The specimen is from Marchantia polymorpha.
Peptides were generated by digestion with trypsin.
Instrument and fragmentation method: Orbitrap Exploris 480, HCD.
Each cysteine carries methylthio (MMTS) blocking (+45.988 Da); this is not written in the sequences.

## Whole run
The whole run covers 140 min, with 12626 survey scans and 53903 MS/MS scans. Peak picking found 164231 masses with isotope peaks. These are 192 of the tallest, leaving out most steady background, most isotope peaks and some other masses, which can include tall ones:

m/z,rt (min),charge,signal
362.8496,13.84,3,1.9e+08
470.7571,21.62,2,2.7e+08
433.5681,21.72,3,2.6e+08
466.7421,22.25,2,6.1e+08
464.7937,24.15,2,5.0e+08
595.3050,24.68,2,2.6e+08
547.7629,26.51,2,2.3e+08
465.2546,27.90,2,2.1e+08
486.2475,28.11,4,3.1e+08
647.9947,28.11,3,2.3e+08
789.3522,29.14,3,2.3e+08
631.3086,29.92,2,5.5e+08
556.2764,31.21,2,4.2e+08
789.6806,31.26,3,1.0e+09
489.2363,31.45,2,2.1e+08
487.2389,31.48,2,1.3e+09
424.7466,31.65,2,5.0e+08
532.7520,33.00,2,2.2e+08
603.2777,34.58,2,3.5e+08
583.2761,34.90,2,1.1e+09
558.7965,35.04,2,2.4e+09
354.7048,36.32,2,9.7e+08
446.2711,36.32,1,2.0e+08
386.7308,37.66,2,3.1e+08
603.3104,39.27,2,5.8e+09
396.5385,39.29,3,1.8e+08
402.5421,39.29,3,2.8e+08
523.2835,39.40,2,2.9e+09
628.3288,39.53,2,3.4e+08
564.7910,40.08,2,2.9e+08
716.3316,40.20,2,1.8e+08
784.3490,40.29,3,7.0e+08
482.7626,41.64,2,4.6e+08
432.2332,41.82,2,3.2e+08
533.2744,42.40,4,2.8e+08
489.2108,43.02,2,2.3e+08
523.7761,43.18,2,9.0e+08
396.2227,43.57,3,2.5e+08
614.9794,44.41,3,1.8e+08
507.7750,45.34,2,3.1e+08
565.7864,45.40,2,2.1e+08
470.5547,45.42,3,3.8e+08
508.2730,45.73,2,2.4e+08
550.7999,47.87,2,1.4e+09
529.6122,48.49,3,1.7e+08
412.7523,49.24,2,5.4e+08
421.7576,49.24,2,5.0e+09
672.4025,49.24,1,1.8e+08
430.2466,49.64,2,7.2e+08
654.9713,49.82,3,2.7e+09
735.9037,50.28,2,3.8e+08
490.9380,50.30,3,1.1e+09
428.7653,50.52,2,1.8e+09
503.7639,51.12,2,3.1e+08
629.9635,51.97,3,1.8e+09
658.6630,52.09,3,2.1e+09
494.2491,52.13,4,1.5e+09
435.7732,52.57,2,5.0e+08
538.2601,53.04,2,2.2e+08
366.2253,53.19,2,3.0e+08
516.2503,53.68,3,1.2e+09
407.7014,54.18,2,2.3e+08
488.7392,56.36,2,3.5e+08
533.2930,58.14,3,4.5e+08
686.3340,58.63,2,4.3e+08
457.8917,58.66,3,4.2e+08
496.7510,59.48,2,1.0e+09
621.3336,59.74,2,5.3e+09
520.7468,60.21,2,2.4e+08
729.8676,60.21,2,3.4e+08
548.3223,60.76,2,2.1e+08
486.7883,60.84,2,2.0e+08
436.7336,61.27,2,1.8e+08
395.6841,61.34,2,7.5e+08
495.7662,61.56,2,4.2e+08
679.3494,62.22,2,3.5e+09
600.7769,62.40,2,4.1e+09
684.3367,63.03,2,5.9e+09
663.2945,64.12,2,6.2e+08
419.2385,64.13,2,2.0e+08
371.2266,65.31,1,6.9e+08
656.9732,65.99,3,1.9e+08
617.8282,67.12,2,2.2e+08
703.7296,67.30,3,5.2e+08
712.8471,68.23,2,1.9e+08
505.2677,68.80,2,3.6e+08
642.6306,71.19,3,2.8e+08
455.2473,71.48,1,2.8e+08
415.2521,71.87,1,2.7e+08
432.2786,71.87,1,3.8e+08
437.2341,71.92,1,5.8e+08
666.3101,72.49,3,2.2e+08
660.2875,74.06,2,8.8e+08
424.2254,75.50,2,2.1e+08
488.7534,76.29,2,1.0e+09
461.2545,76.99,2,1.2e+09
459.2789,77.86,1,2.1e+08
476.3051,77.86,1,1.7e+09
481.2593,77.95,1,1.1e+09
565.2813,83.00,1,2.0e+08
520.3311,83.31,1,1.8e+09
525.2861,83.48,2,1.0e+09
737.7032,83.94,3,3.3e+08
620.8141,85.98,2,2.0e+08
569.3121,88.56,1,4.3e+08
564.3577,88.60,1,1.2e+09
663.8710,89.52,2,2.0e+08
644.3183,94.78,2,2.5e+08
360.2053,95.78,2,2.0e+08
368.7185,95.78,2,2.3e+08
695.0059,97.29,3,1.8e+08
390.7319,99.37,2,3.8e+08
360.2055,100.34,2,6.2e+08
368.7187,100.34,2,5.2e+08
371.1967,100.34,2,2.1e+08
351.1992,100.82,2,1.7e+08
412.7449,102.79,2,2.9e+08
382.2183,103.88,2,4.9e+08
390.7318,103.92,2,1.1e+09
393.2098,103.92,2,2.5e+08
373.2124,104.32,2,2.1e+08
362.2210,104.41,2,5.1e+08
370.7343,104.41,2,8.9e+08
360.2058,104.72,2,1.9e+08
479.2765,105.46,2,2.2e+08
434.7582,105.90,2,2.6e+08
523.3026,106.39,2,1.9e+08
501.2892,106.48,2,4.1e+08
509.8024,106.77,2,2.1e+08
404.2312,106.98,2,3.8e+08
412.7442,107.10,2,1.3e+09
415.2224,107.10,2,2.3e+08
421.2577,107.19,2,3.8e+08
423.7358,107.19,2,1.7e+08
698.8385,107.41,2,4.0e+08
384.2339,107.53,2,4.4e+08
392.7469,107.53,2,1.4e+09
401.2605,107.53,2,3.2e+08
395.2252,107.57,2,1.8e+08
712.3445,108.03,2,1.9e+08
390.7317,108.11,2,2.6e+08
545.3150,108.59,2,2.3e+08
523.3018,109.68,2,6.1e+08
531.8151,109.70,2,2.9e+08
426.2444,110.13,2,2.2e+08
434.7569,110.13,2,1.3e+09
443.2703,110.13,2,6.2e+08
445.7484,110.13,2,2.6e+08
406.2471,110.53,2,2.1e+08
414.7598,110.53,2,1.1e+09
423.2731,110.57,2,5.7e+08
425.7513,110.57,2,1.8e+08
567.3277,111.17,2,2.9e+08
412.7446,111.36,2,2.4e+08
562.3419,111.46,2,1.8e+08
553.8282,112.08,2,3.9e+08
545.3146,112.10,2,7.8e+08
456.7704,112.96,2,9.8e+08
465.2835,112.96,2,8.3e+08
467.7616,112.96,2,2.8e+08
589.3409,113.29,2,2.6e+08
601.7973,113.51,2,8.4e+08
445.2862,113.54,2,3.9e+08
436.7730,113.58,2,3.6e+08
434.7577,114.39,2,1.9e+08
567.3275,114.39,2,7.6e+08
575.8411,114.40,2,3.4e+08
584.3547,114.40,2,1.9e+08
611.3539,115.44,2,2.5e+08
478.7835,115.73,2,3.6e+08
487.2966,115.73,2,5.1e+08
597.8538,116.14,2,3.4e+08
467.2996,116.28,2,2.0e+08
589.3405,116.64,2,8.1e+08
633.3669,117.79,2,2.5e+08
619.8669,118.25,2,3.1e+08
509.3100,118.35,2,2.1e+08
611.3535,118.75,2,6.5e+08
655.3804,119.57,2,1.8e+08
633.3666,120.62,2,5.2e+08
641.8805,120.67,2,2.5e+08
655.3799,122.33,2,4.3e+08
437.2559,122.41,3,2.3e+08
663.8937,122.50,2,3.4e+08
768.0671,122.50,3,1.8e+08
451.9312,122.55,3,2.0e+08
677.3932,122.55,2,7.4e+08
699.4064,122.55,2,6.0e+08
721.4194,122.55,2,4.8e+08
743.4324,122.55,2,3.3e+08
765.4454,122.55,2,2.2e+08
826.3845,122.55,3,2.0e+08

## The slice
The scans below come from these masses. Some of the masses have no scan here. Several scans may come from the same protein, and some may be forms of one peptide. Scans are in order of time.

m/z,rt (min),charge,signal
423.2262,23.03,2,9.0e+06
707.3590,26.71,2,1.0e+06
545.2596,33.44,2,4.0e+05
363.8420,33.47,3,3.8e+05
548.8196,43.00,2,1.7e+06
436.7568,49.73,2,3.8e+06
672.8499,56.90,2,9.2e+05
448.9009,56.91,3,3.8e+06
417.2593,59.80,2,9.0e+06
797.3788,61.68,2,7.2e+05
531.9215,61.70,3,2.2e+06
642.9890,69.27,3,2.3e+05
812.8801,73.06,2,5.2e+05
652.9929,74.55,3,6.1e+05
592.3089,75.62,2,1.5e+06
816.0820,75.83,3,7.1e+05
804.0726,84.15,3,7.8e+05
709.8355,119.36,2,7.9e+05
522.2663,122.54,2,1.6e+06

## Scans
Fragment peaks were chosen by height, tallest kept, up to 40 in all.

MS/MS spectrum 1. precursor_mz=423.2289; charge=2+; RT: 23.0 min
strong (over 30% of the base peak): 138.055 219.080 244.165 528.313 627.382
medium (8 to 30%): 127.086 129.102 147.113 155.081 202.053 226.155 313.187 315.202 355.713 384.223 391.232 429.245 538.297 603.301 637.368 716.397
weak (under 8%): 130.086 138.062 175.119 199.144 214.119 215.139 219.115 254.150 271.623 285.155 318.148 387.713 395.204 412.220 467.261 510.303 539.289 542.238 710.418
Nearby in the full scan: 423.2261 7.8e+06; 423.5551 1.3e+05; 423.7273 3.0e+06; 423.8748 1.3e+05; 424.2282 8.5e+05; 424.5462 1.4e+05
Fragment assignments:
  147.113 y1
  244.165 y2
  315.202 y3
  429.245 y4
  528.313 y5
  627.382 y6
  387.713 y7^2
  219.080 b2
  318.148 b3
  129.102 y1-H2O
  130.086 y1-NH3
  226.155 y2-H2O
  412.220 y4-NH3
  710.418 y7-CH4SO
  355.713 y7-CH4SO^2
  155.081 b2-CH4SO
  254.150 b3-CH4SO
  467.261 b5-CH4SO
  538.297 b6-CH4SO
  391.232 precursor-CH4SO^2
  285.155 int(VNA)
  313.187 int(VVN)
  384.223 int(VVNA)
Potential peptides: {"AM[+15.9949]VVNAPK": "almost certain"}
From: Ribonuclease (AXG93_1027s1120, A0A176W327)

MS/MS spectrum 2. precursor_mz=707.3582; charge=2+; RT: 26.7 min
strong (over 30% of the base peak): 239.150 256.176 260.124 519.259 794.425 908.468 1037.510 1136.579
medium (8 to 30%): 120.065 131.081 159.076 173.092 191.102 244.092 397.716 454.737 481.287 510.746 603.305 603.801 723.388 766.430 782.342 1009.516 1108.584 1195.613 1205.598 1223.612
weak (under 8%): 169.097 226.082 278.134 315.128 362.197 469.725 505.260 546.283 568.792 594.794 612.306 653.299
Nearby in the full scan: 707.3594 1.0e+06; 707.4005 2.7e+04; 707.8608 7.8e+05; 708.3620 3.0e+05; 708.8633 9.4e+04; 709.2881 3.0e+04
Fragment assignments:
  120.065 y1
  191.102 y2
  278.134 y3
  256.176 b2
  481.287 b4
  723.388 b7
  362.197 b7^2
  794.425 b8
  397.716 b8^2
  908.468 b9
  454.737 b9^2
  1037.510 b10
  519.259 b10^2
  1136.579 b11
  568.792 b11^2
  1223.612 b12
  612.306 b12^2
  173.092 y2-H2O
  260.124 y3-H2O
  239.150 b2-NH3
  510.746 b10-NH3^2
  1205.598 b12-H2O
  603.305 b12-H2O^2
  603.801 b12-NH3^2
  766.430 a8
  1009.516 a10
  1108.584 a11
  1195.613 a12
  131.081 int(SA-CO)
  159.076 int(SA)
  226.082 int(NE-H2O)
  244.092 int(NE)
  315.128 int(ANE)
Potential peptides: {"VRPQGGQANEVSAT": "almost certain"}
From: Ribonuclease (AXG93_1027s1120, A0A176W327)

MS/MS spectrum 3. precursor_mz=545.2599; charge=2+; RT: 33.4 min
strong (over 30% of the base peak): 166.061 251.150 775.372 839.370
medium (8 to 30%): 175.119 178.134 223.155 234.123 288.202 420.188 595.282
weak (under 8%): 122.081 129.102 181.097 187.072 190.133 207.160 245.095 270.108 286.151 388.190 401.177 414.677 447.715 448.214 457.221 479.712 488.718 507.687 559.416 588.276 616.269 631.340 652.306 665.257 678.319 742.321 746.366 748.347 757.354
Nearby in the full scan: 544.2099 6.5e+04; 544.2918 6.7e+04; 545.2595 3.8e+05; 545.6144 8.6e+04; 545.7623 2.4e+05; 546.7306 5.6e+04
Fragment assignments:
  175.119 y1
  448.214 y4
  595.282 y5
  742.321 y6
  839.370 y7
  420.188 y7^2
  488.718 y8^2
  251.150 b2
  678.319 y6-CH4SO
  775.372 y7-CH4SO
  388.190 y7-CH4SO^2
  479.712 y8-H2O^2
  223.155 a2
  187.072 int(AD)
  245.095 int(PM[+15.9949])
  665.257 int(PM[+15.9949]FSAD)
Potential peptides: {"LHPM[+15.9949]FSADR": "almost certain"}
From: Ribonuclease (AXG93_1027s1120, A0A176W327)

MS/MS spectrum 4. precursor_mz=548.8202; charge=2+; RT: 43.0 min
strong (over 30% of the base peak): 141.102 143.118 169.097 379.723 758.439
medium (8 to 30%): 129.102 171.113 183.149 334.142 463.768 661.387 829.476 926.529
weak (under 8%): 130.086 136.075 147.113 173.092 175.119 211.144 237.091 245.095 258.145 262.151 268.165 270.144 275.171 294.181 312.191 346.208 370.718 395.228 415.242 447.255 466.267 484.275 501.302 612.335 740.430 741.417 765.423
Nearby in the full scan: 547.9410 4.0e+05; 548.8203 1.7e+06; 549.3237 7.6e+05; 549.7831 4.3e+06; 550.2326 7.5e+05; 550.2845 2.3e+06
Fragment assignments:
  147.113 y1
  275.171 y2
  346.208 y3
  447.255 y4
  661.387 y6
  758.439 y7
  379.723 y7^2
  829.476 y8
  415.242 y8^2
  926.529 y9
  463.768 y9^2
  171.113 b2
  268.165 b3
  129.102 y1-H2O
  130.086 y1-NH3
  258.145 y2-NH3
  740.430 y7-H2O
  741.417 y7-NH3
  370.718 y7-H2O^2
  143.118 a2
  141.102 int(PA-CO)
  169.097 int(PA)
  173.092 int(TA)
  183.149 int(PL-CO)
  211.144 int(PL)
  294.181 int(PLT-H2O)
  312.191 int(PLT)
  484.275 int(PLTTA)
  612.335 int(PLTTAQ)
Potential peptides: {"AVPAPLTTAQK": "almost certain"}
From: Ribonuclease (AXG93_1027s1120, A0A176W327)

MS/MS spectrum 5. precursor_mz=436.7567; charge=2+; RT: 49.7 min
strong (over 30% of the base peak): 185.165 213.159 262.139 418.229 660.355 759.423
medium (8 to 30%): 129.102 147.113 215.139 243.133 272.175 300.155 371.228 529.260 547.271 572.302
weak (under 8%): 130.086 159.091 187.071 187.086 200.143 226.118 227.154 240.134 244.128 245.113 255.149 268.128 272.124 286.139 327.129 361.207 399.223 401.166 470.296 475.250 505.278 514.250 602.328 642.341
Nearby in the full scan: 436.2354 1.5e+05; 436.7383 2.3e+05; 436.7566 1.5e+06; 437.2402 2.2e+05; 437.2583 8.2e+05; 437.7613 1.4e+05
Fragment assignments:
  147.113 y1
  262.139 y2
  361.207 y3
  418.229 y4
  547.271 y5
  660.355 y6
  759.423 y7
  213.159 b2
  129.102 y1-H2O
  130.086 y1-NH3
  244.128 y2-H2O
  245.113 y2-NH3
  529.260 y5-H2O
  642.341 y6-H2O
  185.165 a2
  187.071 int(EG)
  215.139 int(LE-CO)
  243.133 int(LE)
  268.128 int(EGV-H2O)
  272.124 int(GVD)
  286.139 int(EGV)
  300.155 int(LEG)
  399.223 int(VLEG)
  401.166 int(EGVD)
Potential peptides: {"IVLEGVDK": "almost certain"}
From: Ribonuclease (AXG93_1027s1120, A0A176W327)

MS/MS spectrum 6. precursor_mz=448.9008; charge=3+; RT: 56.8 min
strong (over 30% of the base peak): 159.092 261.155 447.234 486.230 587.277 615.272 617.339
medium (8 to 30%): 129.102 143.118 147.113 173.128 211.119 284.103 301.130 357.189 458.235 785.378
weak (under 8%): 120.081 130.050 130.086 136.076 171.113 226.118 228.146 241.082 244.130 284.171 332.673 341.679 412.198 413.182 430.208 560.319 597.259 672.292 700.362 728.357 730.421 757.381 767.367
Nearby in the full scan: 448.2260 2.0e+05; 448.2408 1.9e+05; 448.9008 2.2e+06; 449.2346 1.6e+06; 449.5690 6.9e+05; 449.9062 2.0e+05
Fragment assignments:
  147.113 y1
  261.155 y2
  447.234 y3
  560.319 y4
  617.339 y5
  730.421 y6
  228.146 b2
  357.189 b3
  486.230 b4
  615.272 b5
  728.357 b6
  785.378 b7
  129.102 y1-H2O
  130.086 y1-NH3
  244.130 y2-NH3
  430.208 y3-NH3
  211.119 b2-NH3
  597.259 b5-H2O
  767.367 b7-H2O
  458.235 a4
  587.277 a5
  700.362 a6
  757.381 a7
  143.118 int(LG-CO)
  171.113 int(LG)
  301.130 int(WN)
  159.092 imm W
Potential peptides: {"AREEELGIWNK": "almost certain"}
From: Ribonuclease (AXG93_1027s1120, A0A176W327)

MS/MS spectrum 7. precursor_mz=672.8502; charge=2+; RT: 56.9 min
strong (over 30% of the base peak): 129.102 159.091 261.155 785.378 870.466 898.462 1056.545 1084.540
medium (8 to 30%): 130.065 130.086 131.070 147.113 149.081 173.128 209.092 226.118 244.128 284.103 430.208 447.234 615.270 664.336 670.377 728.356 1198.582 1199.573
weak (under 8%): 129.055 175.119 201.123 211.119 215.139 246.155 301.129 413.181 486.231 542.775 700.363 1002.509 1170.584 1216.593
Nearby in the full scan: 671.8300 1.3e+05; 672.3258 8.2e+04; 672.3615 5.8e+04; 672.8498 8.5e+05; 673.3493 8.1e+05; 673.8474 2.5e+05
Same neutral mass as scan 6, at another charge and at about the same time. The peaks in common include that scan's b4, b5, b6, b7, y1, y2 and y3.
Fragment assignments:
  147.113 y1
  261.155 y2
  447.234 y3
  486.231 b4
  615.270 b5
  728.356 b6
  785.378 b7
  898.462 b8
  1084.540 b9
  542.775 b9^2
  1198.582 b10
  129.102 y1-H2O
  130.086 y1-NH3
  244.128 y2-NH3
  430.208 y3-NH3
  211.119 b2-NH3
  700.363 a6
  870.466 a8
  1056.545 a9
  1170.584 a10
  664.336 precursor-NH3^2
  301.129 int(WN)
  159.091 imm W
Potential peptides: {"AREEELGIWNK": "almost certain"}
From: Ribonuclease (AXG93_1027s1120, A0A176W327)

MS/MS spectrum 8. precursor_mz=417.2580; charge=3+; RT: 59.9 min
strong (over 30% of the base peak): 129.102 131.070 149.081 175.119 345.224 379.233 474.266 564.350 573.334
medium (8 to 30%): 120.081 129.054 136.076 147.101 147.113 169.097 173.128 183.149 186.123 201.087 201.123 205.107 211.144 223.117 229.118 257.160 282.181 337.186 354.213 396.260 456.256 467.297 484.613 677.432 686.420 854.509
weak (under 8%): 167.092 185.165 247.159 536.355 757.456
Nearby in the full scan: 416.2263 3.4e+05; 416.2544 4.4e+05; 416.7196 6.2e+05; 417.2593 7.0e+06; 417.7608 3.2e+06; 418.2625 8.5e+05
Fragment assignments:
  175.119 y1
  345.224 y3
  474.266 y4
  573.334 y5
  686.420 y6
  757.456 y7
  379.233 y7^2
  854.509 y8
  186.123 b2
  396.260 b4
  247.159 b5^2
  564.350 b6
  677.432 b7
  257.160 y2-NH3
  456.256 y4-H2O
  169.097 b2-NH3
  536.355 a6
  183.149 int(PL-CO)
  201.087 int(EA)
  201.123 int(VE-CO)
  211.144 int(PL)
  229.118 int(VE)
  282.181 int(LPA)
Potential peptides: {"GKPLPAIVEAVR": "almost certain"}
From: Ribonuclease (AXG93_1027s1120, A0A176W327)

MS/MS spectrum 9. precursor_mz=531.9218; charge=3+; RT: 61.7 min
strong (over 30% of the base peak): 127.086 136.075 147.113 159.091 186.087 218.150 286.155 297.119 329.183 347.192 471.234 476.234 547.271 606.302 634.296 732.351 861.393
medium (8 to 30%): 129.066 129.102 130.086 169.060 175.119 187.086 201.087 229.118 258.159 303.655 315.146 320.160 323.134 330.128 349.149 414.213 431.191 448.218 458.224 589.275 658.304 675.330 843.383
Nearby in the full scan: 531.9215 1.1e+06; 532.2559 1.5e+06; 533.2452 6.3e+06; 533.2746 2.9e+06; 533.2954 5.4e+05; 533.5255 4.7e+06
Fragment assignments:
  147.113 y1
  218.150 y2
  347.192 y3
  476.234 y4
  547.271 y5
  675.330 y6
  732.351 y7
  861.393 y8
  286.155 b2
  414.213 b3
  471.234 b4
  634.296 b5
  129.102 y1-H2O
  130.086 y1-NH3
  329.183 y3-H2O
  458.224 y4-H2O
  658.304 y6-NH3
  843.383 y8-H2O
  258.159 a2
  606.302 a5
  186.087 int(QG)
  201.087 int(AE)
  229.118 int(VE)
  315.146 int(WQ)
  320.160 int(GYV)
  330.128 int(AEE)
  349.149 int(QGY)
  448.218 int(QGYV)
  136.075 imm Y
  159.091 imm W
Potential peptides: {"VWQGYVEGQAEEAK": "almost certain"}
From: Ribonuclease (AXG93_1027s1120, A0A176W327)

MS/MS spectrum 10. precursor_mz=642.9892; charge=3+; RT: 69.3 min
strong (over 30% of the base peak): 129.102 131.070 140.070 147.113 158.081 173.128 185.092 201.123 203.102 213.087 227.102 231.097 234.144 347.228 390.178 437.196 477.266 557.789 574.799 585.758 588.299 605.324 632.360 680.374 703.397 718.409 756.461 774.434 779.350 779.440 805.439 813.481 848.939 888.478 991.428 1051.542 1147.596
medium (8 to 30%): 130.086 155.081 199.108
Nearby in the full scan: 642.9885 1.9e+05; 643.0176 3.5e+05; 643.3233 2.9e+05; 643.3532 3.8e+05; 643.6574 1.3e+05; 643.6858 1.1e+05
Fragment assignments:
  147.113 y1
  477.266 y5
  605.324 y6
  718.409 y7
  805.439 y8
  1147.596 y11
  848.939 y16^2
  231.097 b2
  129.102 y1-H2O
  130.086 y1-NH3
  201.123 y2-NH3
  588.299 y6-NH3
  213.087 b2-H2O
  991.428 b9-H2O
  203.102 a2
  437.196 int(PAMH)
Potential peptides: {"ETPAMHINDLSLQGTTAK": "highly likely"}
From: Ribonuclease (AXG93_1027s1120, A0A176W327)
Probable co-eluting peptide: KTNVTVLGPENAADAVISK (3+, m/z 643.02): y2 234.144, y3 347.228, y6 632.360, y7 703.397, b7 756.461, y8 774.434, b8 813.481, y9 888.478

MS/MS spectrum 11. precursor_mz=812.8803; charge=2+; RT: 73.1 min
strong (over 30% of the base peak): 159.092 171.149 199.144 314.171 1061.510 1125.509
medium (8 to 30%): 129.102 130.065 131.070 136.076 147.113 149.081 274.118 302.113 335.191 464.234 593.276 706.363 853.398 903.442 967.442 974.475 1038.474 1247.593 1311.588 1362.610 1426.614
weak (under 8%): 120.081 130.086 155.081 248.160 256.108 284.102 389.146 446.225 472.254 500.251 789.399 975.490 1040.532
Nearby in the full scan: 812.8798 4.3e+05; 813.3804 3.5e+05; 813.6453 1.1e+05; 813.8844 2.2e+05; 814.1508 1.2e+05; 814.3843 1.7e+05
Fragment assignments:
  147.113 y1
  248.160 y2
  335.191 y3
  464.234 y4
  593.276 y5
  706.363 y6
  853.398 y7
  967.442 y8
  1038.474 y9
  1125.509 y10
  1311.588 y11
  1426.614 y12
  199.144 b2
  314.171 b3
  500.251 b4
  129.102 y1-H2O
  130.086 y1-NH3
  446.225 y4-H2O
  789.399 y7-CH4SO
  903.442 y8-CH4SO
  974.475 y9-CH4SO
  1061.510 y10-CH4SO
  1247.593 y11-CH4SO
  1362.610 y12-CH4SO
  171.149 a2
  472.254 a4
  256.108 int(WS-H2O)
  274.118 int(WS)
  302.113 int(DW)
  389.146 int(DWS)
  159.092 imm W
Potential peptides: {"VVDWSANM[+15.9949]LEESTK": "almost certain"}
From: Ribonuclease (AXG93_1027s1120, A0A176W327)

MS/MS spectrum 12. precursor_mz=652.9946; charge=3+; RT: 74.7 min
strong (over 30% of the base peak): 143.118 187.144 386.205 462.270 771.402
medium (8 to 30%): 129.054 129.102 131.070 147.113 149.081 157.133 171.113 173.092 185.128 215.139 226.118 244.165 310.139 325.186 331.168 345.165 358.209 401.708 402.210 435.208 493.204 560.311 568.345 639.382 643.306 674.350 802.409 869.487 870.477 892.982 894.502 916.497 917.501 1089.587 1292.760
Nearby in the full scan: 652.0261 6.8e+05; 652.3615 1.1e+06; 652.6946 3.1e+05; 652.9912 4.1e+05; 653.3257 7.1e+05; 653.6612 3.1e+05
Fragment assignments:
  147.113 y1
  462.270 y4
  674.350 y6
  771.402 y7
  386.205 y7^2
  870.477 y8
  185.128 b2
  129.102 y1-H2O
  325.186 b4-H2O
  157.133 a2
  310.139 int(PPD)
Potential peptides: {"LAASNSAANSAEVPPDPFAK": "highly likely"}
From: Ribonuclease (AXG93_1027s1120, A0A176W327)

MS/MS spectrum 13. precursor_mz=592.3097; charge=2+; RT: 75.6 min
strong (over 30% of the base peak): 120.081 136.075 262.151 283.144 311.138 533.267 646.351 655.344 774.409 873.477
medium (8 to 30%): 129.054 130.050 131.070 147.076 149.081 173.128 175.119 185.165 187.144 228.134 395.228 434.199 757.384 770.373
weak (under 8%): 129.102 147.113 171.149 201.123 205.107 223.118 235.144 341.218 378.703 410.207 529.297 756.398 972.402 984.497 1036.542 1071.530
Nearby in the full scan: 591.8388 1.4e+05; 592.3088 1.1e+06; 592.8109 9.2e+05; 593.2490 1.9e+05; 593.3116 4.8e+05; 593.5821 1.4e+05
Fragment assignments:
  175.119 y1
  262.151 y2
  434.199 y4
  533.267 y5
  646.351 y6
  774.409 y7
  873.477 y8
  1036.542 y9
  311.138 b2
  410.207 b3
  756.398 y7-H2O
  757.384 y7-NH3
  378.703 y7-H2O^2
  283.144 a2
  228.134 int(VQ)
  341.218 int(VQI)
  120.081 imm F
  136.075 imm Y
Potential peptides: {"FYVQIVGDSR": "almost certain"}
From: Ribonuclease (AXG93_1027s1120, A0A176W327)

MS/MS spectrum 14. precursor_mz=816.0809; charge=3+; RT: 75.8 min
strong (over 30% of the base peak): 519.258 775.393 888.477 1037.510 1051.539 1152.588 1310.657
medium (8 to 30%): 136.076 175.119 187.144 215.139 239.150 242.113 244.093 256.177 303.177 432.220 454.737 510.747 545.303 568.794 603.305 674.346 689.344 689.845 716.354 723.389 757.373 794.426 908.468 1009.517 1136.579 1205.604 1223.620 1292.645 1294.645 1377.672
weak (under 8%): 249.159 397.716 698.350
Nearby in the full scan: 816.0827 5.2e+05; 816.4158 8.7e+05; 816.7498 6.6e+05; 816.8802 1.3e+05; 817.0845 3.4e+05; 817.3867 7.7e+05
Compared with scan 2, this peptide measures about 1032.52 Da heavier. The peaks in common include that scan's b8^2, b9, b9^2, b10, b10^2, b11, b11^2 and b12. Moved by the same mass: scan 2's y1 to 1152.588 (y9 here), y3 to 1310.657 (y11 here).
Fragment assignments:
  175.119 y1
  303.177 y2
  432.220 y3
  545.303 y4
  674.346 y5
  775.393 y6
  888.477 y7
  1051.539 y8
  1152.588 y9
  1310.657 y11
  256.177 b2
  723.389 b7
  794.426 b8
  397.716 b8^2
  908.468 b9
  454.737 b9^2
  1037.510 b10
  519.258 b10^2
  1136.579 b11
  568.794 b11^2
  1223.620 b12
  1294.645 b13
  698.350 b14^2
  1292.645 y11-H2O
  239.150 b2-NH3
  510.747 b10-NH3^2
  1205.604 b12-H2O
  603.305 b12-H2O^2
  1377.672 b14-H2O
  689.344 b14-H2O^2
  1009.517 a10
  187.144 int(IT-CO)
  215.139 int(IT)
  244.093 int(NE)
  136.076 imm Y
  689.845 b14-H2O^2 M+1
Potential peptides: {"VRPQGGQANEVSATYITELEQR": "almost certain"}
From: Ribonuclease (AXG93_1027s1120, A0A176W327)

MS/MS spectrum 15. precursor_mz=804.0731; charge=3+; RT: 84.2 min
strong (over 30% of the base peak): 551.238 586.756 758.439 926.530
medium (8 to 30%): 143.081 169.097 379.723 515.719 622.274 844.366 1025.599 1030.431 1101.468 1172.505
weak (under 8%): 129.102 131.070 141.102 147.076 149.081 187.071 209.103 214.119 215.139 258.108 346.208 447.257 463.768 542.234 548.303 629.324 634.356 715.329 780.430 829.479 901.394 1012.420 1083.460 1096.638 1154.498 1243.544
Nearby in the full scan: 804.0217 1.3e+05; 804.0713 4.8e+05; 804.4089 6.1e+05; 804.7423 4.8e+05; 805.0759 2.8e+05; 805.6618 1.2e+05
Compared with scan 4, this peptide measures about 1313.57 Da heavier. Recurring here: scan 4's y3, y4, y7, y7^2, y8, y9 and y9^2.
Fragment assignments:
  346.208 y3
  447.257 y4
  548.303 y5
  758.439 y7
  379.723 y7^2
  829.479 y8
  926.530 y9
  463.768 y9^2
  1025.599 y10
  1096.638 y11
  715.329 b8
  844.366 b9
  901.394 b10
  1030.431 b11
  1101.468 b12
  1172.505 b13
  1243.544 b14
  129.102 y1-H2O
  1012.420 b11-H2O
  1083.460 b12-H2O
  1154.498 b13-H2O
  141.102 int(PA-CO)
  143.081 int(AA)
  169.097 int(PA)
  187.071 int(GE)
  214.119 int(AAA)
  215.139 int(LT)
  258.108 int(EGA)
Potential peptides: {"LN[+0.9840]GEGATAEGEAAAAAVPAPLTTAQK": "highly likely"}
From: Ribonuclease (AXG93_1027s1120, A0A176W327)

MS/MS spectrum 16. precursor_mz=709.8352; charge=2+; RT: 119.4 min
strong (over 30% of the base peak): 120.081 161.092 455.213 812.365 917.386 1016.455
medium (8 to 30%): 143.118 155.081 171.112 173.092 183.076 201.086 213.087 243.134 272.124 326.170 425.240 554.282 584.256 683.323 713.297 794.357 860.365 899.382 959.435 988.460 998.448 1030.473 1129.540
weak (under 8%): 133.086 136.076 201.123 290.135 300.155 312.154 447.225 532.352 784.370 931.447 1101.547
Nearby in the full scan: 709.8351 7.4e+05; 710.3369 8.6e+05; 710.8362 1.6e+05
Fragment assignments:
  161.092 y2
  290.135 y3
  312.154 b3
  425.240 b4
  554.282 b5
  683.323 b6
  812.365 b7
  959.435 b8
  1016.455 b9
  1129.540 b10
  272.124 y3-H2O
  794.357 b7-H2O
  998.448 b9-H2O
  784.370 a7
  988.460 a9
  1101.547 a10
  143.118 int(GI-CO)
  171.112 int(GI)
  173.092 int(EA-CO)
  183.076 int(EA-H2O)
  201.086 int(EA)
  213.087 int(PD)
  243.134 int(LE)
  300.155 int(GIE)
  326.170 int(PDL)
  447.225 int(EFGI)
  455.213 int(PDLE)
  584.256 int(PDLEE)
  713.297 int(PDLEEE)
  120.081 imm F
Potential peptides: {"VPDLEEEFGIEAA": "almost certain"}
From: Ribonuclease (AXG93_1027s1120, A0A176W327)

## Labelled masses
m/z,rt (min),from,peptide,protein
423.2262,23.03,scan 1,AM[+15.9949]VVNAPK,Ribonuclease (A0A176W327)
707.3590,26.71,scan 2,VRPQGGQANEVSAT,Ribonuclease (A0A176W327)
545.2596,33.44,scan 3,LHPM[+15.9949]FSADR,Ribonuclease (A0A176W327)
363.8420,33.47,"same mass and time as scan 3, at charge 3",LHPM[+15.9949]FSADR,Ribonuclease (A0A176W327)
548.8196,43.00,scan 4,AVPAPLTTAQK,Ribonuclease (A0A176W327)
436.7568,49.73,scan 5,IVLEGVDK,Ribonuclease (A0A176W327)
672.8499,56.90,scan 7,AREEELGIWNK,Ribonuclease (A0A176W327)
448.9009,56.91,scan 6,AREEELGIWNK,Ribonuclease (A0A176W327)
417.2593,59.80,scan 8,GKPLPAIVEAVR,Ribonuclease (A0A176W327)
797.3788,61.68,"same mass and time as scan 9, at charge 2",VWQGYVEGQAEEAK,Ribonuclease (A0A176W327)
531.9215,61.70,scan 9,VWQGYVEGQAEEAK,Ribonuclease (A0A176W327)
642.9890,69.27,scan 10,ETPAMHINDLSLQGTTAK,Ribonuclease (A0A176W327)
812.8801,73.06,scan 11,VVDWSANM[+15.9949]LEESTK,Ribonuclease (A0A176W327)
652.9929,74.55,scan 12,LAASNSAANSAEVPPDPFAK,Ribonuclease (A0A176W327)
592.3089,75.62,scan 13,FYVQIVGDSR,Ribonuclease (A0A176W327)
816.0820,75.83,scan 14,VRPQGGQANEVSATYITELEQR,Ribonuclease (A0A176W327)
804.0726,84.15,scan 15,LN[+0.9840]GEGATAEGEAAAAAVPAPLTTAQK,Ribonuclease (A0A176W327)
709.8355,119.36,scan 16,VPDLEEEFGIEAA,Ribonuclease (A0A176W327)
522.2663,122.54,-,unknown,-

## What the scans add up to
- Scans 1, 2, 3, 4, 5, 6, 7, 8, 9, 10, 11, 12, 13, 14, 15 and 16: 15 peptides of Ribonuclease (AXG93_1027s1120, A0A176W327). These scans cover residues 109-130, 134-144, 178-189, 235-280, 297-304, 335-348, 564-581, 688-696, 717-730, 756-765, 806-813 and 865-877 of its 994 residues.